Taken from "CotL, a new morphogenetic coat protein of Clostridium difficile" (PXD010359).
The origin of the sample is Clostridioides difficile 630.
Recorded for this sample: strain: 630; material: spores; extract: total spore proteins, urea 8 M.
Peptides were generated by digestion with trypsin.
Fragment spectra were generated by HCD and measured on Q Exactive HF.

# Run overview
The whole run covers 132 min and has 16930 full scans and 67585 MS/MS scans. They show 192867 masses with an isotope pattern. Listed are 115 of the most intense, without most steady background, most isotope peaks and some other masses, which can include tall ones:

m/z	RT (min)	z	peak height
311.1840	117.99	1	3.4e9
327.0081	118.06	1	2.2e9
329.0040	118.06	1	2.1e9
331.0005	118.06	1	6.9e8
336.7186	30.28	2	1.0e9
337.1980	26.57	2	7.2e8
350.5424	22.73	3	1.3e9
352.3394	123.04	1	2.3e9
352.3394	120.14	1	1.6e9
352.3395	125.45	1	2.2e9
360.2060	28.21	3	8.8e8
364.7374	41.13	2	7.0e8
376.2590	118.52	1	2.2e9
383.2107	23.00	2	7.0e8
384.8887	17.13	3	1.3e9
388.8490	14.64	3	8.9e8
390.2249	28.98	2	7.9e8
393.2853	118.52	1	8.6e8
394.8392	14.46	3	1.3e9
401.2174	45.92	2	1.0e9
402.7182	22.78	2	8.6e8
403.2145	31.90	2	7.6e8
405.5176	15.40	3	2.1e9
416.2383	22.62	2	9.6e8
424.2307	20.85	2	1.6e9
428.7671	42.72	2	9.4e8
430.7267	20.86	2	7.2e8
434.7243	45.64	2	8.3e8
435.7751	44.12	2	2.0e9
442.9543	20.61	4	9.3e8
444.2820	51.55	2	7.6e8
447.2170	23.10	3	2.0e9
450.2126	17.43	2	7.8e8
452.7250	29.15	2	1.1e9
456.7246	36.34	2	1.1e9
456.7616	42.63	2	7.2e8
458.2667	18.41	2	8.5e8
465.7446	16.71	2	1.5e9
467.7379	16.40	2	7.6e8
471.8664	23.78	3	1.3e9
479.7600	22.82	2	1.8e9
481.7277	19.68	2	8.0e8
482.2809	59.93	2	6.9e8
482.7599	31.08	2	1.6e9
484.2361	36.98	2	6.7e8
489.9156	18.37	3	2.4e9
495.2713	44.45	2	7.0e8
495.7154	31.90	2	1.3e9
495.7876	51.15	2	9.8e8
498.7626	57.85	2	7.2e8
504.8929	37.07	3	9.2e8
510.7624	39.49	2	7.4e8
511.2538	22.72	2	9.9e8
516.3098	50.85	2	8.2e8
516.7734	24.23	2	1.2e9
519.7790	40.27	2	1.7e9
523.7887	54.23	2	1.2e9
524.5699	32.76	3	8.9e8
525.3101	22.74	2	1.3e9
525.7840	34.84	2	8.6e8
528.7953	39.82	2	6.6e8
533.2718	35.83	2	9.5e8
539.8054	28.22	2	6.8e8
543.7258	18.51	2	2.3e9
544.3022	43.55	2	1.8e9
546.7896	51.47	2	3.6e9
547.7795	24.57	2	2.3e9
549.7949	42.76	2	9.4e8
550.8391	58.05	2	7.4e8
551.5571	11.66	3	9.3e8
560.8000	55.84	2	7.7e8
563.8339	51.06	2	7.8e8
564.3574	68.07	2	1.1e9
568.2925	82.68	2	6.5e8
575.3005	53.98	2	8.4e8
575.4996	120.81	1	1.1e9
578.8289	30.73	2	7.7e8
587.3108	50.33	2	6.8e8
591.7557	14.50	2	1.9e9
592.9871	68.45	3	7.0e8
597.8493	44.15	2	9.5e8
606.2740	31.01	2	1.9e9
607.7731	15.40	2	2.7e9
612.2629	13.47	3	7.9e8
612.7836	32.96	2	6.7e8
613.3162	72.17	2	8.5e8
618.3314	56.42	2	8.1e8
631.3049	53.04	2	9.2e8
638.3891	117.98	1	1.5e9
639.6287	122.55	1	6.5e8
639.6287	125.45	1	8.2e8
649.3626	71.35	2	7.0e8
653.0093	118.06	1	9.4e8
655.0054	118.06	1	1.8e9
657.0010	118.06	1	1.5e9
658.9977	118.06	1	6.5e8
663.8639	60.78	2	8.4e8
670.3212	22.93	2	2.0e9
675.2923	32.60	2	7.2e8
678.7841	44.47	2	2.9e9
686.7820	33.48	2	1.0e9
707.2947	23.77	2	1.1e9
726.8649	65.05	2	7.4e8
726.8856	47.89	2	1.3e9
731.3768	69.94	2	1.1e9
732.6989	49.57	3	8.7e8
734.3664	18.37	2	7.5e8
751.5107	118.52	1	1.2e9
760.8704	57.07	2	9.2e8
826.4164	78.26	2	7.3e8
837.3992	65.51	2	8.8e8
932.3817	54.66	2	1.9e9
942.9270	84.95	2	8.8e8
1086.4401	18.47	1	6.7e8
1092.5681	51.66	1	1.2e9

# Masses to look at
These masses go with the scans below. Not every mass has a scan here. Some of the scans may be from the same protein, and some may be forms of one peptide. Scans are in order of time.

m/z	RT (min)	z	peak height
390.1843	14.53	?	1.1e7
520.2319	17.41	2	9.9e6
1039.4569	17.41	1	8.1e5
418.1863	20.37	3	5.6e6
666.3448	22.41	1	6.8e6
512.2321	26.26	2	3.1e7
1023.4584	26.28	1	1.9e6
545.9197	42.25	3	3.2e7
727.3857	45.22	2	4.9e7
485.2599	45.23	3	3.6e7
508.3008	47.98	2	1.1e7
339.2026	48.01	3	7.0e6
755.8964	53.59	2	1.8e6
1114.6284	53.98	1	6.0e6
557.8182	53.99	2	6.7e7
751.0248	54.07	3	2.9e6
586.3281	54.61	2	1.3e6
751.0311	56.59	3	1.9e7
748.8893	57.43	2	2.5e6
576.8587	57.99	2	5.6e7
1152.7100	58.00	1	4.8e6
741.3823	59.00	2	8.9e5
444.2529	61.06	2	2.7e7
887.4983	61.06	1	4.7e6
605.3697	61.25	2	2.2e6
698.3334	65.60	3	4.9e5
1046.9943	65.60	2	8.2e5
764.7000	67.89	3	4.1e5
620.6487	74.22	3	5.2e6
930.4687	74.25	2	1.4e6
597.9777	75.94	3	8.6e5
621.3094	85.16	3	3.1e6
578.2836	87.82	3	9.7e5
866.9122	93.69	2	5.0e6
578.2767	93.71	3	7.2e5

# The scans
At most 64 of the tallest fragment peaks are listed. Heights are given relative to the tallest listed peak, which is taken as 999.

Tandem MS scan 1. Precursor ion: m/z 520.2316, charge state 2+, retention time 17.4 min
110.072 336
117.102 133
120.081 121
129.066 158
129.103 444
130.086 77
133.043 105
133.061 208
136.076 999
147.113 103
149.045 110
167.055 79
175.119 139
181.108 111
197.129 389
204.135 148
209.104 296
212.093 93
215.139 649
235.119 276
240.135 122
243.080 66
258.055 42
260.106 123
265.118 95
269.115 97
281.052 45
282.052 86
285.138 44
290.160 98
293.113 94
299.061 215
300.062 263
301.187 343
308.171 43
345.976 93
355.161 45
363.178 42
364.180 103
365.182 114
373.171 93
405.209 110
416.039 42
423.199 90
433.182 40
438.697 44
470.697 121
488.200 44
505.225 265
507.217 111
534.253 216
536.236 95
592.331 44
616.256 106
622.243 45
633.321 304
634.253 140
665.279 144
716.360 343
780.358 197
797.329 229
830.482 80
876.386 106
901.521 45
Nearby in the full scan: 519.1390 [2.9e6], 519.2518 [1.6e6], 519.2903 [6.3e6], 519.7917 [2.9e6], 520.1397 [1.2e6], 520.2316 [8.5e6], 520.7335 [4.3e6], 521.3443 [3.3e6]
Best match: VC(+57.02)M(+15.99)VETER
Estimated probability: 90%
Protein: Iron-only hydrogenase, catalytic subunit HymC-like (CD630_34070, Q180Q5)
Ions assigned:
- Imm-C(cam), 133.043
- y1, 175.119
- b2, 260.106
- y3, 405.209
- y7-64^2, 438.697
- y7^2, 470.697
- b4-18, 488.200
- y4, 534.253
- y5, 633.321
- y6-64, 716.360
- y6, 780.358
- y7-64, 876.386

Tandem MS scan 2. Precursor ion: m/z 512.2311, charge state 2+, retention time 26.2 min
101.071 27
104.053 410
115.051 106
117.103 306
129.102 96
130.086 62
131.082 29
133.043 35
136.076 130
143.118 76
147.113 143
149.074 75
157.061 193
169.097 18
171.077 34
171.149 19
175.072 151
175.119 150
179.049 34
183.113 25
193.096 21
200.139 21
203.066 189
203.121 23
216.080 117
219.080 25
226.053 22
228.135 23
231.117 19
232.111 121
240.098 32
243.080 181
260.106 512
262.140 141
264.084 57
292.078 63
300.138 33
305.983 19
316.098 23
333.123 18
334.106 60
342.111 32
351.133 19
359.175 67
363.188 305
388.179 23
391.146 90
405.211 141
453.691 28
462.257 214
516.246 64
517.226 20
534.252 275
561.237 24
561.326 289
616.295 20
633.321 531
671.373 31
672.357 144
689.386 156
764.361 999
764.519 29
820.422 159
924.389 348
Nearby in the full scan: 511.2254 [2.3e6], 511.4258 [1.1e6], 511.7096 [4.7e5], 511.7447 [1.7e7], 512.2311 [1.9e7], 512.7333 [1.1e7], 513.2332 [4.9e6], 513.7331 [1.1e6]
Compared with scan 1, the neutral mass is about 16.00 Da lighter. Recurring here: scan 1's b2, y1, y3, y4 and y5. Moved by the same mass: that scan's y6 to 764.361.
Best match: VC(+57.02)MVETER
Estimated probability: 99%
Protein: Iron-only hydrogenase, catalytic subunit HymC-like (CD630_34070, Q180Q5)
Ions assigned:
- Imm-M, 104.053
- Imm-C(cam), 133.043
- y1, 175.119
- int MV-28, 203.121
- int MV, 231.117
- a2, 232.111
- b2, 260.106
- int C(+57.02)M-28, 264.084
- int C(+57.02)M, 292.078
- y3-17, 388.179
- b3, 391.146
- y3, 405.211
- y7-18^2, 453.691
- y4-18, 516.246
- y4-17, 517.226
- y4, 534.252
- y5-17, 616.295
- y5, 633.321
- y6, 764.361
- y7, 924.389

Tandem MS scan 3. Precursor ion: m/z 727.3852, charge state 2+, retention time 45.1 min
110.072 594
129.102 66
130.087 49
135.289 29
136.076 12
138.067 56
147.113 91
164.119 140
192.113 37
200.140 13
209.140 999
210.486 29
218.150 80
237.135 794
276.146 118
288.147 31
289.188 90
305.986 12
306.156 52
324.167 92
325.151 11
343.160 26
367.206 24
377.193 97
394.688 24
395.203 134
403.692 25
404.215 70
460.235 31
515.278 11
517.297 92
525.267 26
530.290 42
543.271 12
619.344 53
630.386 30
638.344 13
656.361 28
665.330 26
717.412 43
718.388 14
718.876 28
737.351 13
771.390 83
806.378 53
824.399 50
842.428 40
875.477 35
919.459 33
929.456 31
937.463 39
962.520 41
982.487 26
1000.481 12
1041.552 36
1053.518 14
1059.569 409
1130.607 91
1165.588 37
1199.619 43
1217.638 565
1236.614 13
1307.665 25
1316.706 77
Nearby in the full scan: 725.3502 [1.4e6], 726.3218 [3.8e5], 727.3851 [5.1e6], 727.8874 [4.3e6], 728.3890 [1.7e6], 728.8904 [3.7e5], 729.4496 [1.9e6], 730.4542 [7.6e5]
Best match: HVSAPSGTSILDAAK
Estimated probability: 99%
Protein: Iron-only hydrogenase, catalytic subunit HymC-like (CD630_34070, Q180Q5)
Ions assigned:
- Imm-H, 110.072
- y1-18, 129.102
- y1-17, 130.087
- y1, 147.113
- y2-18, 200.140
- a2, 209.140
- y2, 218.150
- b2, 237.135
- y3, 289.188
- b3-18, 306.156
- b3, 324.167
- int SAPS, 343.160
- b4-18, 377.193
- b4, 395.203
- b9-18^2, 403.692
- y4, 404.215
- b10-18^2, 460.235
- y5, 517.297
- y11^2, 530.290
- y6, 630.386
- y7, 717.412
- precursor-18^2, 718.388
- precursor-17^2, 718.876
- b8, 737.351
- b9-18, 806.378
- b9, 824.399
- y9, 875.477
- b10-18, 919.459
- b10, 937.463
- y10, 962.520
- y11-18, 1041.552
- y11, 1059.569
- y12, 1130.607
- b12, 1165.588
- y13-18, 1199.619
- y13, 1217.638
- b13, 1236.614
- b14, 1307.665
- y14, 1316.706

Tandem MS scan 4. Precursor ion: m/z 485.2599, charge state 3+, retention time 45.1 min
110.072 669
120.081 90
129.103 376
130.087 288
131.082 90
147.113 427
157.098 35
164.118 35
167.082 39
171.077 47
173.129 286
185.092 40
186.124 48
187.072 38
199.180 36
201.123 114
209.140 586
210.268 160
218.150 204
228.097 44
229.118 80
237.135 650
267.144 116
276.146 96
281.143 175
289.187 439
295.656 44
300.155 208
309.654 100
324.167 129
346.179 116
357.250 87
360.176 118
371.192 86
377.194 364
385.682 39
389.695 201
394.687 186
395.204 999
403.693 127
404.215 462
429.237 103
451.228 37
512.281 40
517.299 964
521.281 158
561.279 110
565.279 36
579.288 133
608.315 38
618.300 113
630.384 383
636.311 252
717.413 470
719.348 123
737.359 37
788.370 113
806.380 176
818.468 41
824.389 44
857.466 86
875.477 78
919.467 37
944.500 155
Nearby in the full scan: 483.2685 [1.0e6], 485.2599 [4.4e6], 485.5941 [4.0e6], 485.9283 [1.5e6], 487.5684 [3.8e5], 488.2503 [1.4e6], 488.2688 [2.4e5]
The same neutral mass as scan 3, at another charge and at about the same time. Recurring here: scan 3's y1, y2, y3, y4, y5, y6, y7 and y9.
Best match: HVSAPSGTSILDAAK
Estimated probability: 99%
Protein: Iron-only hydrogenase, catalytic subunit HymC-like (CD630_34070, Q180Q5)
Ions assigned:
- Imm-H, 110.072
- y1-18, 129.103
- y1-17, 130.087
- y1, 147.113
- int PS-28, 157.098
- int PS-18, 167.082
- int PS, 185.092
- int DA, 187.072
- y2-17, 201.123
- a2, 209.140
- y2, 218.150
- int LD, 229.118
- b2, 237.135
- b6-18^2, 281.143
- y3, 289.187
- int LDA, 300.155
- b7-18^2, 309.654
- b3, 324.167
- b8-18^2, 360.176
- int LDAA, 371.192
- b4-18, 377.194
- b4, 395.204
- b9-18^2, 403.693
- y4, 404.215
- y9-18^2, 429.237
- y5, 517.299
- y11-18^2, 521.281
- b6-18, 561.279
- b6, 579.288
- a7, 608.315
- b7-18, 618.300
- y6, 630.384
- b7, 636.311
- y7, 717.413
- b8-18, 719.348
- b8, 737.359
- b9-18, 806.380
- y8, 818.468
- b9, 824.389
- y9-18, 857.466
- y9, 875.477
- b10-18, 919.467
- y10-18, 944.500

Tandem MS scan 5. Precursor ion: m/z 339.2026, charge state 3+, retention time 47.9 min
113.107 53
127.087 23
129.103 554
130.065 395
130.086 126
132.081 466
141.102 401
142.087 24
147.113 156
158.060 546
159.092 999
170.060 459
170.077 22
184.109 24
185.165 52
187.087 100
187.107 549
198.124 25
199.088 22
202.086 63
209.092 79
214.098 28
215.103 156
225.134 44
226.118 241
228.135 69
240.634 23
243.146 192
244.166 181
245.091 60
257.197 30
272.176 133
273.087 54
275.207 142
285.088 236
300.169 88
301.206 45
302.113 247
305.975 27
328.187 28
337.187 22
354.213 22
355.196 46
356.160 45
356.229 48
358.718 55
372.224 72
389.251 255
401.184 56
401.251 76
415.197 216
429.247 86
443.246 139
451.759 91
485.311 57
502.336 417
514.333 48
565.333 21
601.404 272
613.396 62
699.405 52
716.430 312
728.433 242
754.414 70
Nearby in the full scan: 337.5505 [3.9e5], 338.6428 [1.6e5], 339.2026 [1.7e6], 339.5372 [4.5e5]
Best match: LWDVLNKK
Estimated probability: 99%
Protein: Iron-only hydrogenase, catalytic subunit HymC-like (CD630_34070, Q180Q5)
Ions assigned:
- y1-18, 129.103
- y1-17, 130.086
- y1, 147.113
- Imm-W, 159.092
- y2-18, 257.197
- a2, 272.176
- y2, 275.207
- b2, 300.169
- y5^2, 301.206
- int DVL, 328.187
- int LNK, 356.229
- y6^2, 358.718
- y3-17, 372.224
- y3, 389.251
- int WDV, 401.184
- b3, 415.197
- y7-17^2, 443.246
- y7^2, 451.759
- y4-17, 485.311
- y4, 502.336
- y5, 601.404
- y6-17, 699.405
- y6, 716.430

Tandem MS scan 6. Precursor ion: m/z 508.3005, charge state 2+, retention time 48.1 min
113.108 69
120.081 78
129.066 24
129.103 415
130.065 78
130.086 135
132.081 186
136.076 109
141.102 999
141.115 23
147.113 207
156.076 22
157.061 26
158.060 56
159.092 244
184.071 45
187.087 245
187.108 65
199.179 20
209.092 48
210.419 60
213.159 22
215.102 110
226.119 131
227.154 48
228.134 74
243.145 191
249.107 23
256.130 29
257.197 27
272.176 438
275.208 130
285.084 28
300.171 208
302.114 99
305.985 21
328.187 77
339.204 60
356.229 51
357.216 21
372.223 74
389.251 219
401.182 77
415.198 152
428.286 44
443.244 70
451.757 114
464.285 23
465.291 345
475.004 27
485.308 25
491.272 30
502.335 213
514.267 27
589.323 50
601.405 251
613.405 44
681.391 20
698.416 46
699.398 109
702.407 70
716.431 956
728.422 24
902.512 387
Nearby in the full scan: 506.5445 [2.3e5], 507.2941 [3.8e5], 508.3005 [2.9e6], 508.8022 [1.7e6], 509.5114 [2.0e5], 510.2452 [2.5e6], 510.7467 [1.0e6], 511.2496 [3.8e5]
The same neutral mass as scan 5, at another charge and at about the same time. Recurring here: that scan's b3, y1, y2, y3, y4, y5, y6 and y7^2.
Best match: LWDVLNKK
Estimated probability: 99%
Protein: Iron-only hydrogenase, catalytic subunit HymC-like (CD630_34070, Q180Q5)
Ions assigned:
- y1-18, 129.103
- y1-17, 130.086
- y1, 147.113
- Imm-W, 159.092
- int DV-28, 187.108
- int VL, 213.159
- int DV, 215.102
- int LN, 228.134
- int NK, 243.145
- y2-18, 257.197
- a2, 272.176
- y2, 275.208
- b2, 300.171
- int WD, 302.114
- int DVL, 328.187
- int LNK, 356.229
- y3-17, 372.223
- y3, 389.251
- int WDV, 401.182
- b3, 415.198
- y7-17^2, 443.244
- y7^2, 451.757
- y4-17, 485.308
- y4, 502.335
- b4, 514.267
- y5, 601.405
- y6-18, 698.416
- y6-17, 699.398
- y6, 716.431
- y7, 902.512

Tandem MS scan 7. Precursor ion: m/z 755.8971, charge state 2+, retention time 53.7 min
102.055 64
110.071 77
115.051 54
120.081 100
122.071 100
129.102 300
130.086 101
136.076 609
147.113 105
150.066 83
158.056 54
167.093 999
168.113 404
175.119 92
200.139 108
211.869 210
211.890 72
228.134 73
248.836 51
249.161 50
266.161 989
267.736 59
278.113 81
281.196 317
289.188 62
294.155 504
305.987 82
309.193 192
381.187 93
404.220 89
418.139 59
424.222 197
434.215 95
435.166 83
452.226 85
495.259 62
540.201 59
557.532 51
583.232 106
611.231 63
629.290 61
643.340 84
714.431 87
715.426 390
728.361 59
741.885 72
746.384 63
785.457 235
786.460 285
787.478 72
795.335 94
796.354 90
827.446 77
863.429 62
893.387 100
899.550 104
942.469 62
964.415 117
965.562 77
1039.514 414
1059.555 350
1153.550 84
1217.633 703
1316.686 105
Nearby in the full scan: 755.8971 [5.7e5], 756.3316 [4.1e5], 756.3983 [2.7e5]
Relative to scan 4, the neutral mass is about 57.02 Da heavier. The peaks in common include that scan's y1, y3 and y4. Moved by the same mass: scan 4's b2 to 294.155, b3 to 381.187, b4 to 452.226.
Best match: H(+57.02)VSAPSGTSILDAAK
Estimated probability: 70%
Close rivals: (+57.02)-HVSAPSGTSILDAAK - 20%
Protein: Iron-only hydrogenase, catalytic subunit HymC-like (CD630_34070, Q180Q5)
Ions assigned for the first candidate:
- Imm-H, 110.071
- y1-18, 129.102
- y1-17, 130.086
- y1, 147.113
- a1, 167.093
- y2-18, 200.139
- a2, 266.161
- y3, 289.188
- b2, 294.155
- b3, 381.187
- y4, 404.220
- b4-18, 434.215
- b4, 452.226
- y11, 1059.555
- y13, 1217.633
- y14, 1316.686

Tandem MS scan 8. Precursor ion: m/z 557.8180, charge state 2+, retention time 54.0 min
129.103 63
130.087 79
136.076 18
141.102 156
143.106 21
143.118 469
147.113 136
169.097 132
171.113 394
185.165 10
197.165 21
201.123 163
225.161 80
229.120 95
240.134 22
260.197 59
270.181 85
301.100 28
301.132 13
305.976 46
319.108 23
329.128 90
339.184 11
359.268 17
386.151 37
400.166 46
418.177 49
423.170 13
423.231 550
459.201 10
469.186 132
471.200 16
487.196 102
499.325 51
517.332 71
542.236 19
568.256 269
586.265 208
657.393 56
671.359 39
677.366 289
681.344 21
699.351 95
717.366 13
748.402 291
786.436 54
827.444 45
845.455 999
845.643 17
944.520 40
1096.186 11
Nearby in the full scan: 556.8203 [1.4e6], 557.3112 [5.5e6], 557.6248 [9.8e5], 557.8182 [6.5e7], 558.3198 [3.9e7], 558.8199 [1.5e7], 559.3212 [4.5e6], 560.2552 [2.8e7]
Best match: GLVPAC(+57.02)GTVIK
Estimated probability: 99%
Protein: Iron-only hydrogenase, catalytic subunit HymC-like (CD630_34070, Q180Q5)
Ions assigned:
- y1-18, 129.103
- y1-17, 130.087
- int PA-28, 141.102
- a2, 143.118
- y1, 147.113
- int PA, 169.097
- b2, 171.113
- int TV, 201.123
- y2, 260.197
- b3, 270.181
- int C(+57.02)GT, 319.108
- int PAC(+57.02), 329.128
- y6^2, 339.184
- y3, 359.268
- int PAC(+57.02)G, 386.151
- int C(+57.02)GTV, 418.177
- y8^2, 423.231
- int PAC(+57.02)GT, 487.196
- y5-18, 499.325
- y5, 517.332
- int PAC(+57.02)GTV, 586.265
- y6, 677.366
- y7, 748.402
- y8-18, 827.444
- y8, 845.455
- y9, 944.520

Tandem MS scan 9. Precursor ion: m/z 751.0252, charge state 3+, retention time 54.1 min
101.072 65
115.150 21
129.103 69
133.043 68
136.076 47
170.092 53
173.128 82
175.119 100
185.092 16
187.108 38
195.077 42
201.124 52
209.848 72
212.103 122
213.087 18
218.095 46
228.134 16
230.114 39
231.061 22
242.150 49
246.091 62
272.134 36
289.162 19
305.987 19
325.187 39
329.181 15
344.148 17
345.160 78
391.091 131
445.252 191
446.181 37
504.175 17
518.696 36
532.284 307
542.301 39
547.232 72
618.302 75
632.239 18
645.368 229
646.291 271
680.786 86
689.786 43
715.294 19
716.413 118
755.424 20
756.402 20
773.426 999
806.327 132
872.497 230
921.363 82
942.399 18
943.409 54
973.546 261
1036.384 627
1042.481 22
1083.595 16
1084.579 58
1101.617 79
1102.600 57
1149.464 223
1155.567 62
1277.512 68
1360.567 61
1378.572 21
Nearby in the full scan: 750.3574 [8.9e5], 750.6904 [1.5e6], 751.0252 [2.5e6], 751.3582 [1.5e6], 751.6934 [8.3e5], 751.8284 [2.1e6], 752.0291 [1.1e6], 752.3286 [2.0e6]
Best match: RC(+57.02)ETVC(+57.02)N(+0.98)DIQTVGALSGVNR isolated at M+1
Estimated probability: 90%
Protein: Iron-only hydrogenase, catalytic subunit HymC-like (CD630_34070, Q180Q5)
Ions assigned:
- Imm-Q, 101.072
- Imm-C(cam), 133.043
- int TV-28, 173.128
- y1, 175.119
- int TV, 201.124
- int QT-18, 212.103
- int VGA, 228.134
- int QT, 230.114
- int N(+0.98)D, 231.061
- int IQ, 242.150
- y2-17, 272.134
- y2, 289.162
- int QTV, 329.181
- int N(+0.98)DI, 344.148
- int C(+57.02)N(+0.98)D, 391.091
- y4, 445.252
- b3, 446.181
- int C(+57.02)N(+0.98)DI, 504.175
- b8^2, 518.696
- y5, 532.284
- y11-18^2, 542.301
- b4, 547.232
- a5, 618.302
- y6, 645.368
- b5, 646.291
- b11-18^2, 680.786
- b11^2, 689.786
- y7, 716.413
- y8-18, 755.424
- y8-17, 756.402
- y8, 773.426
- b6, 806.327
- y9, 872.497
- b7, 921.363
- y10, 973.546
- b8, 1036.384
- y11-18, 1083.595
- y11-17, 1084.579
- b9, 1149.464
- b10, 1277.512
- b11-18, 1360.567
- b11, 1378.572

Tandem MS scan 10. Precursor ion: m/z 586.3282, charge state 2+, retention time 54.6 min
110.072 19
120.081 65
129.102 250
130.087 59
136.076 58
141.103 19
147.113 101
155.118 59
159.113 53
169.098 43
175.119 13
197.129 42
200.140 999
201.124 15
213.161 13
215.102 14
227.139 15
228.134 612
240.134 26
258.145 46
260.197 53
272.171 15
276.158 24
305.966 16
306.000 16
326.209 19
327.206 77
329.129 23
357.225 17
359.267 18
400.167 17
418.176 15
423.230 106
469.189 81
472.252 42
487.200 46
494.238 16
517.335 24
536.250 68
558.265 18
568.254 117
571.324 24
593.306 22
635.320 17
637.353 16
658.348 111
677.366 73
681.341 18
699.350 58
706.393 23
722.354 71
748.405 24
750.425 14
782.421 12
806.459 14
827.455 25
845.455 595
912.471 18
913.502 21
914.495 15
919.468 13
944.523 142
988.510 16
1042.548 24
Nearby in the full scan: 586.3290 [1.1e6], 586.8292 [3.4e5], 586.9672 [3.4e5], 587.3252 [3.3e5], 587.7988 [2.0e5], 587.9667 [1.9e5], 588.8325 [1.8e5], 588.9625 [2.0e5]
Against scan 8, this peptide measures about 57.02 Da heavier. Shared peaks include that scan's y2, y3, y5, y6, y7, y8, y8^2 and y9. Moved by the same mass: scan 8's b2 to 228.134, b3 to 327.206.
Best match: (+57.02)-GLVPAC(+57.02)GTVIK
Estimated probability: 70%
Protein: Iron-only hydrogenase, catalytic subunit HymC-like (CD630_34070, Q180Q5), if the peptide is right
Ions assigned:
- y1-18, 129.102
- y1-17, 130.087
- int PA-28, 141.103
- y1, 147.113
- int PA, 169.098
- int VP, 197.129
- a2, 200.140
- int TV, 201.124
- int LV, 213.161
- b2, 228.134
- int GTV-18, 240.134
- int GTV, 258.145
- y2, 260.197
- b3, 327.206
- int PAC(+57.02), 329.129
- y3, 359.267
- int C(+57.02)GTV, 418.176
- y8^2, 423.230
- int PAC(+57.02)GT, 487.200
- y5, 517.335
- y6, 677.366
- y7, 748.405
- y8, 845.455
- y9, 944.523

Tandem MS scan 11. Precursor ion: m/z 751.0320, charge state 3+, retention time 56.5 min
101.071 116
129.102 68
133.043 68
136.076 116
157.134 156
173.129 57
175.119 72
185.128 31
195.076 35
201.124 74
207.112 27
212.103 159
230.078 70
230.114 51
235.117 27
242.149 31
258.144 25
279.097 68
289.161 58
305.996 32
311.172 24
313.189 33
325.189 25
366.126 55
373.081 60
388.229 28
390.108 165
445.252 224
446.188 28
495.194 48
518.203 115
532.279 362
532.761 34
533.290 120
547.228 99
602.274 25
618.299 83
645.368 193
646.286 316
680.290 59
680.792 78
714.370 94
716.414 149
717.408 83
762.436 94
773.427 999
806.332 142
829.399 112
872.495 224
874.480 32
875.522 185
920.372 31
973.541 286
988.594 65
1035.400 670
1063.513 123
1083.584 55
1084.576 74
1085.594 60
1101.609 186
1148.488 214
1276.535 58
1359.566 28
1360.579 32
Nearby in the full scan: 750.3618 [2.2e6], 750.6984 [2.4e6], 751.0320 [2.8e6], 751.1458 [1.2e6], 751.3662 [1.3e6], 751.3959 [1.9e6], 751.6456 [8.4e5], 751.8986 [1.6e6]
Best match: RC(+57.02)ETVC(+57.02)NDIQTVGALSGVNR isolated at M+2
Estimated probability: 99%
Protein: Iron-only hydrogenase, catalytic subunit HymC-like (CD630_34070, Q180Q5)
Ions assigned:
- Imm-Q, 101.071
- Imm-C(cam), 133.043
- int AL-28, 157.134
- int TV-28, 173.129
- y1, 175.119
- int AL, 185.128
- int TV, 201.124
- int QT-18, 212.103
- int ND, 230.078
- int QT, 230.114
- int IQ, 242.149
- int TVG, 258.144
- y2, 289.161
- y3, 388.229
- int C(+57.02)ND, 390.108
- y4, 445.252
- b3, 446.188
- b8^2, 518.203
- y5, 532.279
- b4, 547.228
- y6, 645.368
- b11-18^2, 680.290
- b11-17^2, 680.792
- y7, 716.414
- y8, 773.427
- b6, 806.332
- y9, 872.495
- b7, 920.372
- y10, 973.541
- b8, 1035.400
- y11-18, 1083.584
- y11-17, 1084.576
- y11, 1101.609
- b9, 1148.488
- b10, 1276.535
- b11-18, 1359.566
- b11-17, 1360.579

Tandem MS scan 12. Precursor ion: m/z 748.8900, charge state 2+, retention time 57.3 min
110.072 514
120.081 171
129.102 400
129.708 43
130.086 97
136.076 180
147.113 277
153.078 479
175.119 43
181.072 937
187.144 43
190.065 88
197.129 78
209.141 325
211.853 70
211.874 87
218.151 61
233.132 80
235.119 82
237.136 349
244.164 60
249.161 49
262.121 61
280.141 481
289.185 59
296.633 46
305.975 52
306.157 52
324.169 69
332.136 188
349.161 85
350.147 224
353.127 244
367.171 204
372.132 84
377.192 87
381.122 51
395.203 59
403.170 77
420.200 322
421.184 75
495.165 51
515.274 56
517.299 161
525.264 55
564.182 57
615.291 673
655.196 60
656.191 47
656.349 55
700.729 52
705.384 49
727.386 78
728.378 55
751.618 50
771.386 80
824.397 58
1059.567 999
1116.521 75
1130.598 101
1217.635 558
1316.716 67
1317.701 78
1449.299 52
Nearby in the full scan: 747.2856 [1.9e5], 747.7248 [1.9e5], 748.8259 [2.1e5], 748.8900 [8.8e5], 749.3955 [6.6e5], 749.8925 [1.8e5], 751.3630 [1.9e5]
Relative to scan 4, this peptide measures about 43.01 Da heavier. Recurring here: scan 4's y1, y2, y3 and y5. Moved by the same mass: scan 4's b2 to 280.141, b3 to 367.171.
Best match: (+43.01)-HVSAPSGTSILDAAK
Estimated probability: 90%
Protein: Iron-only hydrogenase, catalytic subunit HymC-like (CD630_34070, Q180Q5)
Ions assigned:
- Imm-H, 110.072
- y1-18, 129.102
- y1-17, 130.086
- y1, 147.113
- a1, 153.078
- b1, 181.072
- y2, 218.151
- b2, 280.141
- y3, 289.185
- b3-18, 349.161
- b3, 367.171
- b4-18, 420.200
- y5, 517.299
- y11, 1059.567
- y12, 1130.598
- y13, 1217.635
- y14, 1316.716

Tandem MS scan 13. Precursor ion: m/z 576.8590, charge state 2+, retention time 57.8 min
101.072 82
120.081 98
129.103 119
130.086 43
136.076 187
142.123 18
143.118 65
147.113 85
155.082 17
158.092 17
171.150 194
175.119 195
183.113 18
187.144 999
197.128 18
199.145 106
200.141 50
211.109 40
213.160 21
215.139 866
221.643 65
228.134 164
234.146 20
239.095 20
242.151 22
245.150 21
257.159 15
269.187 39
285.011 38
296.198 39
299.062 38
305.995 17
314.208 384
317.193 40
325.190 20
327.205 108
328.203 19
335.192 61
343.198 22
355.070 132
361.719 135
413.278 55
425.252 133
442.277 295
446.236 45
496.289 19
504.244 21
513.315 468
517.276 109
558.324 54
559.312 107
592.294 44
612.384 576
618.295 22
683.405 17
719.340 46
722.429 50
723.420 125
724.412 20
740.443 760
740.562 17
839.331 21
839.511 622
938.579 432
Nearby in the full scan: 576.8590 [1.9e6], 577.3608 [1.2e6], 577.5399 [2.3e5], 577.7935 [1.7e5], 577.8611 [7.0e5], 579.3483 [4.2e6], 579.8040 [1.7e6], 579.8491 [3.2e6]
Best match: TIVVQVAPAVR
Estimated probability: 99%
Protein: Iron-only hydrogenase, catalytic subunit HymC-like (CD630_34070, Q180Q5)
Ions assigned:
- Imm-Q, 101.072
- y1-17, 158.092
- int VV-28, 171.150
- y1, 175.119
- a2, 187.144
- b2-18, 197.128
- int VV, 199.145
- int VQ-28, 200.141
- int IV, 213.160
- b2, 215.139
- int VQ, 228.134
- y5^2, 257.159
- b3-18, 296.198
- b3, 314.208
- int VVQ, 327.205
- b4, 413.278
- y4-17, 425.252
- y4, 442.277
- y5-17, 496.289
- y5, 513.315
- y6, 612.384
- y7-17, 723.420
- y7, 740.443
- y8, 839.511
- y9, 938.579

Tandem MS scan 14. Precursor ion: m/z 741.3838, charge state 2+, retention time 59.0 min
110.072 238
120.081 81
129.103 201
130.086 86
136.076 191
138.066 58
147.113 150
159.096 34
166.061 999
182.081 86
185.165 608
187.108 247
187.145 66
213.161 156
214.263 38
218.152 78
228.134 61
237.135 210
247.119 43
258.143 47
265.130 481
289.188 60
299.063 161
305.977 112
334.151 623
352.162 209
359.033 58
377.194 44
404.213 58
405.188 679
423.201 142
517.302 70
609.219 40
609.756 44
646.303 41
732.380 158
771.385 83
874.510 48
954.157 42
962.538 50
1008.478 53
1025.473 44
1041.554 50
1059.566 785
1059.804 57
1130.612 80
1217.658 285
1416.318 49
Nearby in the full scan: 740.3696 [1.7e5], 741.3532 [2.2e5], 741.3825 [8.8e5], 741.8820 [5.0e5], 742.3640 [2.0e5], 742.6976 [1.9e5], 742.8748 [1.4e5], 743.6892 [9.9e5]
Relative to scan 4, this peptide measures about 28.00 Da heavier. Shared peaks include scan 4's y1, y2, y3, y4 and y5. Moved by the same mass: scan 4's b2 to 265.130, b3 to 352.162, b4 to 423.201.
Best match: (+27.99)-HVSAPSGTSILDAAK
Estimated probability: 90%
Protein: Iron-only hydrogenase, catalytic subunit HymC-like (CD630_34070, Q180Q5)
Ions assigned:
- Imm-H, 110.072
- y1-18, 129.103
- y1-17, 130.086
- a1, 138.066
- y1, 147.113
- b1, 166.061
- int VS, 187.108
- y2, 218.152
- a2, 237.135
- b2-18, 247.119
- b2, 265.130
- y3, 289.188
- b3-18, 334.151
- b3, 352.162
- y4, 404.213
- b4-18, 405.188
- b4, 423.201
- y5, 517.302
- b7-18, 646.303
- precursor-18^2, 732.380
- y11-18, 1041.554
- y11, 1059.566
- y12, 1130.612
- y13, 1217.658

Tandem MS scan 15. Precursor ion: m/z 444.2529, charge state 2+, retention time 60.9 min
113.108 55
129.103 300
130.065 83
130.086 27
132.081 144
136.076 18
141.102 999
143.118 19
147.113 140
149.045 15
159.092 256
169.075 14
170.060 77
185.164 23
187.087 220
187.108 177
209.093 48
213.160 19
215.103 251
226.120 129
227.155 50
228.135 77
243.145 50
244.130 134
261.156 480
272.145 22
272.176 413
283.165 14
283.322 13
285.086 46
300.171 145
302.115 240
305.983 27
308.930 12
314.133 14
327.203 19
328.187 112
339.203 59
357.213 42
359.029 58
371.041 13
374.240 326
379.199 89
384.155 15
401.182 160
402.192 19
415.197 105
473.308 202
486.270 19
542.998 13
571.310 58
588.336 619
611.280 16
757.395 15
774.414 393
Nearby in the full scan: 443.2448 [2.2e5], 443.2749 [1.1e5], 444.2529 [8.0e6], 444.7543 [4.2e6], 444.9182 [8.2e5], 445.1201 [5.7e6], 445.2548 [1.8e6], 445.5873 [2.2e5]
Against scan 5, this peptide measures about 128.09 Da lighter. Shared peaks include that scan's b2, b3 and y1. Shifted by that mass: scan 5's y3 to 261.156 (y2 here), y4 to 374.240 (y3 here), y5 to 473.308 (y4 here), y6 to 588.336 (y5 here).
Best match: LWDVLNK
Estimated probability: 99%
Protein: Iron-only hydrogenase, catalytic subunit HymC-like (CD630_34070, Q180Q5)
Ions assigned:
- y1-18, 129.103
- y1-17, 130.086
- y1, 147.113
- Imm-W, 159.092
- int VL-28, 185.164
- int DV-28, 187.108
- int VL, 213.160
- int DV, 215.103
- int LN, 228.135
- y2-18, 243.145
- y2-17, 244.130
- y2, 261.156
- a2, 272.176
- b2, 300.171
- int WD, 302.115
- int VLN, 327.203
- int DVL, 328.187
- y3-17, 357.213
- y3, 374.240
- y6-17^2, 379.199
- int WDV, 401.182
- b3, 415.197
- y4, 473.308
- y5-17, 571.310
- y5, 588.336
- y6-17, 757.395
- y6, 774.414

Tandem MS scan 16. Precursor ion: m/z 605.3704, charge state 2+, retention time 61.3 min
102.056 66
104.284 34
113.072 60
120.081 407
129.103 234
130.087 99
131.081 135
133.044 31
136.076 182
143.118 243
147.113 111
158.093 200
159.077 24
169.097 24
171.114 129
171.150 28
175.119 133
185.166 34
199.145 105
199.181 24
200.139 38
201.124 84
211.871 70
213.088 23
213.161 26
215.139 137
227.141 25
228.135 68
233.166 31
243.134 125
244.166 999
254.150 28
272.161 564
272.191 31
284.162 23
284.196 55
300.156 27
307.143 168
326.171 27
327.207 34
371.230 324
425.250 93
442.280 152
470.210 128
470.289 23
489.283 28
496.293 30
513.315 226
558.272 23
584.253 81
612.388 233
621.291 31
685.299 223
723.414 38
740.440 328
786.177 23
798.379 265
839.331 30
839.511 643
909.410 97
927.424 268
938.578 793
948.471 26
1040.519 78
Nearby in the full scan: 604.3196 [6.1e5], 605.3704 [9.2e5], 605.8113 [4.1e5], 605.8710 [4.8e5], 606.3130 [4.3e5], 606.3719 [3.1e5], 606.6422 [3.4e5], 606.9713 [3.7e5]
Relative to scan 13, the neutral mass is about 57.02 Da heavier. Recurring here: that scan's y1, y4, y5, y6, y7, y8 and y9. Moved by the same mass: scan 13's b2 to 272.161, b3 to 371.230.
Best match: (+57.02)-TIVVQVAPAVR
Estimated probability: 70%
Protein: Iron-only hydrogenase, catalytic subunit HymC-like (CD630_34070, Q180Q5), if the peptide is right
Ions assigned:
- a1, 131.081
- int VA-28, 143.118
- y1-17, 158.093
- b1, 159.077
- int AP, 169.097
- int VA, 171.114
- int VV-28, 171.150
- y1, 175.119
- int IV-28, 185.166
- int VV, 199.145
- int VQ-28, 200.139
- int IV, 213.161
- int VQ, 228.135
- a2, 244.166
- b2-18, 254.150
- b2, 272.161
- b3, 371.230
- y4-17, 425.250
- y4, 442.280
- y5-17, 496.293
- y5, 513.315
- y6, 612.388
- y7-17, 723.414
- y7, 740.440
- y8, 839.511
- y9, 938.578

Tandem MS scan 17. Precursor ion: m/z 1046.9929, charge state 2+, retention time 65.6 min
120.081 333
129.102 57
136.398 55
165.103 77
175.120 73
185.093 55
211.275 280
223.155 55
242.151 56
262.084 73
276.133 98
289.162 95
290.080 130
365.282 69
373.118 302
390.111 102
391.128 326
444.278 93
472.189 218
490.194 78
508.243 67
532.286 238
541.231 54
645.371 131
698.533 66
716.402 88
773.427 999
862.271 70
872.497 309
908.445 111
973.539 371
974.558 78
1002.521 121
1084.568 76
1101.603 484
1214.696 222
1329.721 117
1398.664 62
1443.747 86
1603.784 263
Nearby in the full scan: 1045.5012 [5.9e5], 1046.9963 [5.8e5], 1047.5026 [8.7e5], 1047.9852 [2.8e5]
Best match: C(+57.02)ETVC(+57.02)NDIQTVGALSGVNR
Estimated probability: 99%
Protein: Iron-only hydrogenase, catalytic subunit HymC-like (CD630_34070, Q180Q5)
Ions assigned:
- y1, 175.120
- int IQ, 242.151
- a2, 262.084
- y2, 289.162
- b2, 290.080
- b3-18, 373.118
- int C(+57.02)ND, 390.111
- b3, 391.128
- b4-18, 472.189
- b4, 490.194
- y5, 532.286
- y6, 645.371
- y7, 716.402
- y8, 773.427
- b7-17, 862.271
- y9, 872.497
- y10, 973.539
- y11-17, 1084.568
- y11, 1101.603
- y12, 1214.696
- y13, 1329.721
- y14, 1443.747
- y15, 1603.784

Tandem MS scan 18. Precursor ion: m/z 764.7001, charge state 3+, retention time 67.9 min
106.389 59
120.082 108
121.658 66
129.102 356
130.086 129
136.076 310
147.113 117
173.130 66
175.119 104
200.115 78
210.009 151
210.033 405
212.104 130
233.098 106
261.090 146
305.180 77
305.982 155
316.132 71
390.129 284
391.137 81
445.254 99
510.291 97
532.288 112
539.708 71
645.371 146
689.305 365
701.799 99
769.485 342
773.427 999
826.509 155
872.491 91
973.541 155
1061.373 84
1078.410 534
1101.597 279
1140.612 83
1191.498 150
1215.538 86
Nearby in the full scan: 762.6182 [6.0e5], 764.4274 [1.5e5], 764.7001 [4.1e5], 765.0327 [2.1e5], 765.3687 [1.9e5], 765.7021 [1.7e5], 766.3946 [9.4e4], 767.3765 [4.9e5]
Relative to scan 17, this peptide measures about 199.11 Da heavier. The peaks in common include that scan's y1, y5, y6, y8, y9, y10 and y11. Moved by the same mass: scan 17's b4 to 689.305 (b5 here).
Best match: (+43.01)-RC(+57.02)ETVC(+57.02)NDIQTVGALSGVNR
Estimated probability: 85%
Protein: Iron-only hydrogenase, catalytic subunit HymC-like (CD630_34070, Q180Q5)
Ions assigned:
- y1, 175.119
- b1, 200.115
- y4, 445.254
- y5, 532.288
- b8^2, 539.708
- y6, 645.371
- b5, 689.305
- b11-18^2, 701.799
- y8, 773.427
- y9, 872.491
- y10, 973.541
- b8-17, 1061.373
- b8, 1078.410
- y11, 1101.597
- b9, 1191.498

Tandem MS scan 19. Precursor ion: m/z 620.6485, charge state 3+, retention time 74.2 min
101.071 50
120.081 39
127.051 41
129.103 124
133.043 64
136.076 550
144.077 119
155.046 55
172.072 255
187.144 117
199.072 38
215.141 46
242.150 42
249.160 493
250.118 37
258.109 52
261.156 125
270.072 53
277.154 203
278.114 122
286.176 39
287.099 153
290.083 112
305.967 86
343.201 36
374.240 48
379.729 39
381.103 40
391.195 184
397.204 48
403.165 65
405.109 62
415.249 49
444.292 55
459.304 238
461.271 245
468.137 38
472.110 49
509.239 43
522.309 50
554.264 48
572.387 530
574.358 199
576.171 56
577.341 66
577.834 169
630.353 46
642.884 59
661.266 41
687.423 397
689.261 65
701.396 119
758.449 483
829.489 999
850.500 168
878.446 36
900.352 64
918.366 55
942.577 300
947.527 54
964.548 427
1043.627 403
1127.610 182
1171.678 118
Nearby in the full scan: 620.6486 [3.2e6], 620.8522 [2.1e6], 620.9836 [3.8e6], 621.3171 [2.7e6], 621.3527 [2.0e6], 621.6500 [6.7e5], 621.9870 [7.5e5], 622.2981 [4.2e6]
Best match: NGDC(+57.02)ELQTIAADLGVRK
Estimated probability: 99%
Protein: Iron-only hydrogenase, catalytic subunit HymC-like (CD630_34070, Q180Q5)
Ions assigned:
- Imm-Q, 101.071
- y1-18, 129.103
- Imm-C(cam), 133.043
- a2, 144.077
- b2-17, 155.046
- b2, 172.072
- int TI-28, 187.144
- int TI, 215.141
- int LQ, 242.150
- int AAD, 258.109
- b3-17, 270.072
- int TIA, 286.176
- b3, 287.099
- int C(+57.02)E, 290.083
- y7^2, 379.729
- int C(+57.02)EL, 403.165
- int DC(+57.02)E, 405.109
- y8^2, 415.249
- y4, 459.304
- y10^2, 522.309
- y5, 572.387
- b5, 576.171
- y11-18^2, 577.341
- y11-17^2, 577.834
- y12^2, 642.884
- a6, 661.266
- y6, 687.423
- b6, 689.261
- y7, 758.449
- y8, 829.489
- b8-18, 900.352
- b8, 918.366
- y9, 942.577
- y10, 1043.627
- y11, 1171.678

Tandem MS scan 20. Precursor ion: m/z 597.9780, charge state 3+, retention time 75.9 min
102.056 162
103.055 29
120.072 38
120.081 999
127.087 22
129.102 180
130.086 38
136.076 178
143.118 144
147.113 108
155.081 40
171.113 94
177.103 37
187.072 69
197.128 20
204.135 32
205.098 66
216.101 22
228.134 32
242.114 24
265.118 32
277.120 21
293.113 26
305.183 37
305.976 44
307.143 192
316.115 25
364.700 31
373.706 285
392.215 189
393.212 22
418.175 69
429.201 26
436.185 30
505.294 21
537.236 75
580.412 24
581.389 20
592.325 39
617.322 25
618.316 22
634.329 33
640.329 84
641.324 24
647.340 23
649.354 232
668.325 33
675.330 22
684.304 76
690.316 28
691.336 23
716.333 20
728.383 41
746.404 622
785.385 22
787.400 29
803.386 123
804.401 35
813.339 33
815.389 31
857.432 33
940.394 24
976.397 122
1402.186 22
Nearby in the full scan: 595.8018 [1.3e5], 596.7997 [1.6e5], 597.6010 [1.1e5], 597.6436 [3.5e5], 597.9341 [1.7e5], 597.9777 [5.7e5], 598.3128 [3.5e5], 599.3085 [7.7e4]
Best match: VAIGEEFGLEPGSISTGK isolated at M+1
Estimated probability: 99%
Protein: Iron-only hydrogenase, catalytic subunit HymC-like (CD630_34070, Q180Q5)
Ions assigned:
- Imm-E, 102.056
- Imm-F, 120.081
- int PG-28, 127.087
- y1-18, 129.102
- y1-17, 130.086
- a2, 143.118
- y1, 147.113
- int PG, 155.081
- b2, 171.113
- int FG-28, 177.103
- int GE, 187.072
- y2, 204.135
- int FG, 205.098
- int PGS, 242.114
- int EF, 277.120
- y3, 305.183
- int GEE, 316.115
- y8-18^2, 364.700
- y8^2, 373.706
- y4, 392.215
- int IGEE, 429.201
- y5, 505.294
- y6, 592.325
- y7, 649.354
- y8-18, 728.383
- y8, 746.404
- b8-18, 785.385
- b8, 803.386
- y9-18, 857.432

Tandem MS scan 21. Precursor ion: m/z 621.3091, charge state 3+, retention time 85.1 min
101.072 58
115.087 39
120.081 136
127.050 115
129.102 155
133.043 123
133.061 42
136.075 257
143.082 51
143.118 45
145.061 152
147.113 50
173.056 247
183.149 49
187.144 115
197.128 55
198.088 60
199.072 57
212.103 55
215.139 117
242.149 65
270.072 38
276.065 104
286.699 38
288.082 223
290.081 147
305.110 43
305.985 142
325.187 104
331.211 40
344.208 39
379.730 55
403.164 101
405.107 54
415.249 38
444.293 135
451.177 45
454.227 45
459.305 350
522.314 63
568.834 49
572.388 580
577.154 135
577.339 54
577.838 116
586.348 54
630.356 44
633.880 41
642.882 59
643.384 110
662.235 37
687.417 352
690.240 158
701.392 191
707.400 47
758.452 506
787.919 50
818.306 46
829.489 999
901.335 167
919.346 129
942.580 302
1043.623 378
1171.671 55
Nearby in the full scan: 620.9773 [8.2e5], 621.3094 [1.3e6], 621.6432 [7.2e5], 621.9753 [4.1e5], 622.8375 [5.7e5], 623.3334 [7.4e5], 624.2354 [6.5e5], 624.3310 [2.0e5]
Best match: N(+0.98)GDC(+57.02)ELQTIAADLGVRK isolated at M+1
Estimated probability: 90%
Protein: Iron-only hydrogenase, catalytic subunit HymC-like (CD630_34070, Q180Q5)
Ions assigned:
- Imm-Q, 101.072
- int AA-28, 115.087
- y1-18, 129.102
- Imm-C(cam), 133.043
- int AA, 143.082
- a2, 145.061
- y1, 147.113
- b2, 173.056
- int TI-28, 187.144
- int TI-18, 197.128
- int TI, 215.139
- int LQ, 242.149
- b3-18, 270.072
- int DC(+57.02), 276.065
- y5^2, 286.699
- b3, 288.082
- int C(+57.02)E, 290.081
- y6^2, 344.208
- y7^2, 379.730
- int C(+57.02)EL, 403.164
- int DC(+57.02)E, 405.107
- y8^2, 415.249
- y4, 459.305
- y10^2, 522.314
- y5, 572.388
- b5, 577.154
- y11-18^2, 577.339
- y11-18^2 iso1, 577.838
- y11^2, 586.348
- y12-18^2, 633.880
- y12^2, 642.882
- y12^2 iso1, 643.384
- y6, 687.417
- b6, 690.240
- y13^2, 707.400
- y7, 758.452
- b7, 818.306
- y8, 829.489
- b8-18, 901.335
- b8, 919.346
- y9, 942.580
- y10, 1043.623
- y11, 1171.671

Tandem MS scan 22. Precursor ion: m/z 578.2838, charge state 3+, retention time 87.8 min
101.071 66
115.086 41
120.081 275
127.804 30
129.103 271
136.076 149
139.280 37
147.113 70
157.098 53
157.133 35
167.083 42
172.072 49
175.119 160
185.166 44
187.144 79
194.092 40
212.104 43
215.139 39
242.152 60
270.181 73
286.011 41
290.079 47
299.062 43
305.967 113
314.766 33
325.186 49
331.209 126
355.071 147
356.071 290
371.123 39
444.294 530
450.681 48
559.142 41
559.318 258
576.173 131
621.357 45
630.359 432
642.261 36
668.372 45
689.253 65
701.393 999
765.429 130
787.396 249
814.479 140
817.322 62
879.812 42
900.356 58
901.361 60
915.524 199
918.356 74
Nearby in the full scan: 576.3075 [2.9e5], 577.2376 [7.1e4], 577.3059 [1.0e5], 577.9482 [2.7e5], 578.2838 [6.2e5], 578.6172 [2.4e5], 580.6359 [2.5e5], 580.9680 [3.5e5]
Best match: NGDC(+57.02)ELQTIAADLGVR isolated at M+1
Estimated probability: 99%
Protein: Iron-only hydrogenase, catalytic subunit HymC-like (CD630_34070, Q180Q5)
Ions assigned:
- Imm-Q, 101.071
- int GV-28, 129.103
- int GV, 157.098
- b2, 172.072
- y1, 175.119
- int TI-28, 187.144
- int TI, 215.139
- int LQ, 242.152
- int LGV, 270.181
- int C(+57.02)E, 290.079
- y3, 331.209
- y4, 444.294
- b5-17, 559.142
- y5, 559.318
- b5, 576.173
- y6, 630.359
- b6, 689.253
- y7, 701.393
- y8, 814.479
- b7, 817.322
- b8-18, 900.356
- b8-18 iso1, 901.361
- y9, 915.524
- b8, 918.356

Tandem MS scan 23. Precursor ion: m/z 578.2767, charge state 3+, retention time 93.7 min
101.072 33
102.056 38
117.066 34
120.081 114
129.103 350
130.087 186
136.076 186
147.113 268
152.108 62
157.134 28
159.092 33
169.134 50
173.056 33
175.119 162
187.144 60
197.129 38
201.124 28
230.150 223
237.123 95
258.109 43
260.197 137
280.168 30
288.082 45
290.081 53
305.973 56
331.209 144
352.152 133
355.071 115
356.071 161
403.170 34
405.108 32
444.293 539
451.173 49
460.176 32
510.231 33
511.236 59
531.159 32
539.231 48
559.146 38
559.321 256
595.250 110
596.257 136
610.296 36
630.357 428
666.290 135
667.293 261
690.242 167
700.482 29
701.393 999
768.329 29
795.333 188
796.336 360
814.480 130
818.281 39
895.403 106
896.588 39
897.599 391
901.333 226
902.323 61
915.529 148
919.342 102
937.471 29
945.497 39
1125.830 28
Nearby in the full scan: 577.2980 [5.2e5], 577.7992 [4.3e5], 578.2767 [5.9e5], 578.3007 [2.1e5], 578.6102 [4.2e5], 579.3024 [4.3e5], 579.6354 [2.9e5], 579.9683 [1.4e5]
Best match: N(+0.98)GDC(+57.02)ELQTIAADLGVR
Estimated probability: 98%
Protein: Iron-only hydrogenase, catalytic subunit HymC-like (CD630_34070, Q180Q5)
Ions assigned:
- Imm-Q, 101.072
- Imm-E, 102.056
- b2, 173.056
- y1, 175.119
- int AAD, 258.109
- y5^2, 280.168
- b3, 288.082
- int C(+57.02)E, 290.081
- y3, 331.209
- int DC(+57.02)E, 405.108
- y4, 444.293
- b5-18, 559.146
- y5, 559.321
- y6, 630.357
- b6, 690.242
- y7, 701.393
- y8, 814.480
- b8-18, 901.333
- b8-17, 902.323
- y9, 915.529
- b8, 919.342

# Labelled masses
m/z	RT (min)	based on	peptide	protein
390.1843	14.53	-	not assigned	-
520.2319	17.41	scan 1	VC(+57.02)M(+15.99)VETER	Iron-only hydrogenase, catalytic subunit HymC-like (Q180Q5)
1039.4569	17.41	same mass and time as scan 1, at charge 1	VC(+57.02)M(+15.99)VETER	Iron-only hydrogenase, catalytic subunit HymC-like (Q180Q5)
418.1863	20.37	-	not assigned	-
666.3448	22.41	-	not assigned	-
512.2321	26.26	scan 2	VC(+57.02)MVETER	Iron-only hydrogenase, catalytic subunit HymC-like (Q180Q5)
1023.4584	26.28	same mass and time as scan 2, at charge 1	VC(+57.02)MVETER	Iron-only hydrogenase, catalytic subunit HymC-like (Q180Q5)
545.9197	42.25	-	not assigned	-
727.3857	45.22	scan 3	HVSAPSGTSILDAAK	Iron-only hydrogenase, catalytic subunit HymC-like (Q180Q5)
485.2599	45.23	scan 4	HVSAPSGTSILDAAK	Iron-only hydrogenase, catalytic subunit HymC-like (Q180Q5)
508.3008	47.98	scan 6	LWDVLNKK	Iron-only hydrogenase, catalytic subunit HymC-like (Q180Q5)
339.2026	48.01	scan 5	LWDVLNKK	Iron-only hydrogenase, catalytic subunit HymC-like (Q180Q5)
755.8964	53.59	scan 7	H(+57.02)VSAPSGTSILDAAK (site uncertain)	Iron-only hydrogenase, catalytic subunit HymC-like (Q180Q5)
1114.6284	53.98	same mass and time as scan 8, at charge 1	GLVPAC(+57.02)GTVIK	Iron-only hydrogenase, catalytic subunit HymC-like (Q180Q5)
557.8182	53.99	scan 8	GLVPAC(+57.02)GTVIK	Iron-only hydrogenase, catalytic subunit HymC-like (Q180Q5)
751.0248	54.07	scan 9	RC(+57.02)ETVC(+57.02)N(+0.98)DIQTVGALSGVNR isolated at M+1	Iron-only hydrogenase, catalytic subunit HymC-like (Q180Q5)
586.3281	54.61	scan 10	(+57.02)-GLVPAC(+57.02)GTVIK (uncertain)	Iron-only hydrogenase, catalytic subunit HymC-like (Q180Q5), if the peptide is right
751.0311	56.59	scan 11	RC(+57.02)ETVC(+57.02)NDIQTVGALSGVNR isolated at M+2	Iron-only hydrogenase, catalytic subunit HymC-like (Q180Q5)
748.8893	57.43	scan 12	(+43.01)-HVSAPSGTSILDAAK	Iron-only hydrogenase, catalytic subunit HymC-like (Q180Q5)
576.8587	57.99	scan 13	TIVVQVAPAVR	Iron-only hydrogenase, catalytic subunit HymC-like (Q180Q5)
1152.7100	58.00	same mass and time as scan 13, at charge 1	TIVVQVAPAVR	Iron-only hydrogenase, catalytic subunit HymC-like (Q180Q5)
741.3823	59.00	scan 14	(+27.99)-HVSAPSGTSILDAAK	Iron-only hydrogenase, catalytic subunit HymC-like (Q180Q5)
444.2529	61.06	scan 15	LWDVLNK	Iron-only hydrogenase, catalytic subunit HymC-like (Q180Q5)
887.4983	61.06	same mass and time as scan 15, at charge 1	LWDVLNK	Iron-only hydrogenase, catalytic subunit HymC-like (Q180Q5)
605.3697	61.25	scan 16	(+57.02)-TIVVQVAPAVR (uncertain)	Iron-only hydrogenase, catalytic subunit HymC-like (Q180Q5), if the peptide is right
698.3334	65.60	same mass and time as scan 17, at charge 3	C(+57.02)ETVC(+57.02)NDIQTVGALSGVNR	Iron-only hydrogenase, catalytic subunit HymC-like (Q180Q5)
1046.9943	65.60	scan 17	C(+57.02)ETVC(+57.02)NDIQTVGALSGVNR	Iron-only hydrogenase, catalytic subunit HymC-like (Q180Q5)
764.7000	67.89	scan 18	(+43.01)-RC(+57.02)ETVC(+57.02)NDIQTVGALSGVNR	Iron-only hydrogenase, catalytic subunit HymC-like (Q180Q5)
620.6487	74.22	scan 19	NGDC(+57.02)ELQTIAADLGVRK	Iron-only hydrogenase, catalytic subunit HymC-like (Q180Q5)
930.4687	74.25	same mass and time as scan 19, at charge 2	NGDC(+57.02)ELQTIAADLGVRK	Iron-only hydrogenase, catalytic subunit HymC-like (Q180Q5)
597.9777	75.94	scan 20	VAIGEEFGLEPGSISTGK isolated at M+1	Iron-only hydrogenase, catalytic subunit HymC-like (Q180Q5)
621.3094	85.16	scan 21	N(+0.98)GDC(+57.02)ELQTIAADLGVRK isolated at M+1	Iron-only hydrogenase, catalytic subunit HymC-like (Q180Q5)
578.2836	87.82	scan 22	NGDC(+57.02)ELQTIAADLGVR isolated at M+1	Iron-only hydrogenase, catalytic subunit HymC-like (Q180Q5)
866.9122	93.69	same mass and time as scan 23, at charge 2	N(+0.98)GDC(+57.02)ELQTIAADLGVR	Iron-only hydrogenase, catalytic subunit HymC-like (Q180Q5)
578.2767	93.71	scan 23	N(+0.98)GDC(+57.02)ELQTIAADLGVR	Iron-only hydrogenase, catalytic subunit HymC-like (Q180Q5)

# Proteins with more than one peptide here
- Scans 1, 2, 3, 4, 5, 6, 7, 8, 9, 11, 12, 13, 14, 15, 17, 18, 19, 20, 21, 22 and 23: 11 peptides of Iron-only hydrogenase, catalytic subunit HymC-like (CD630_34070, Q180Q5). These scans cover residues 12-26, 54-72, 109-125, 156-175, 218-225 and 228-256 of its 593 residues. Scans 10 and 16 may belong here too.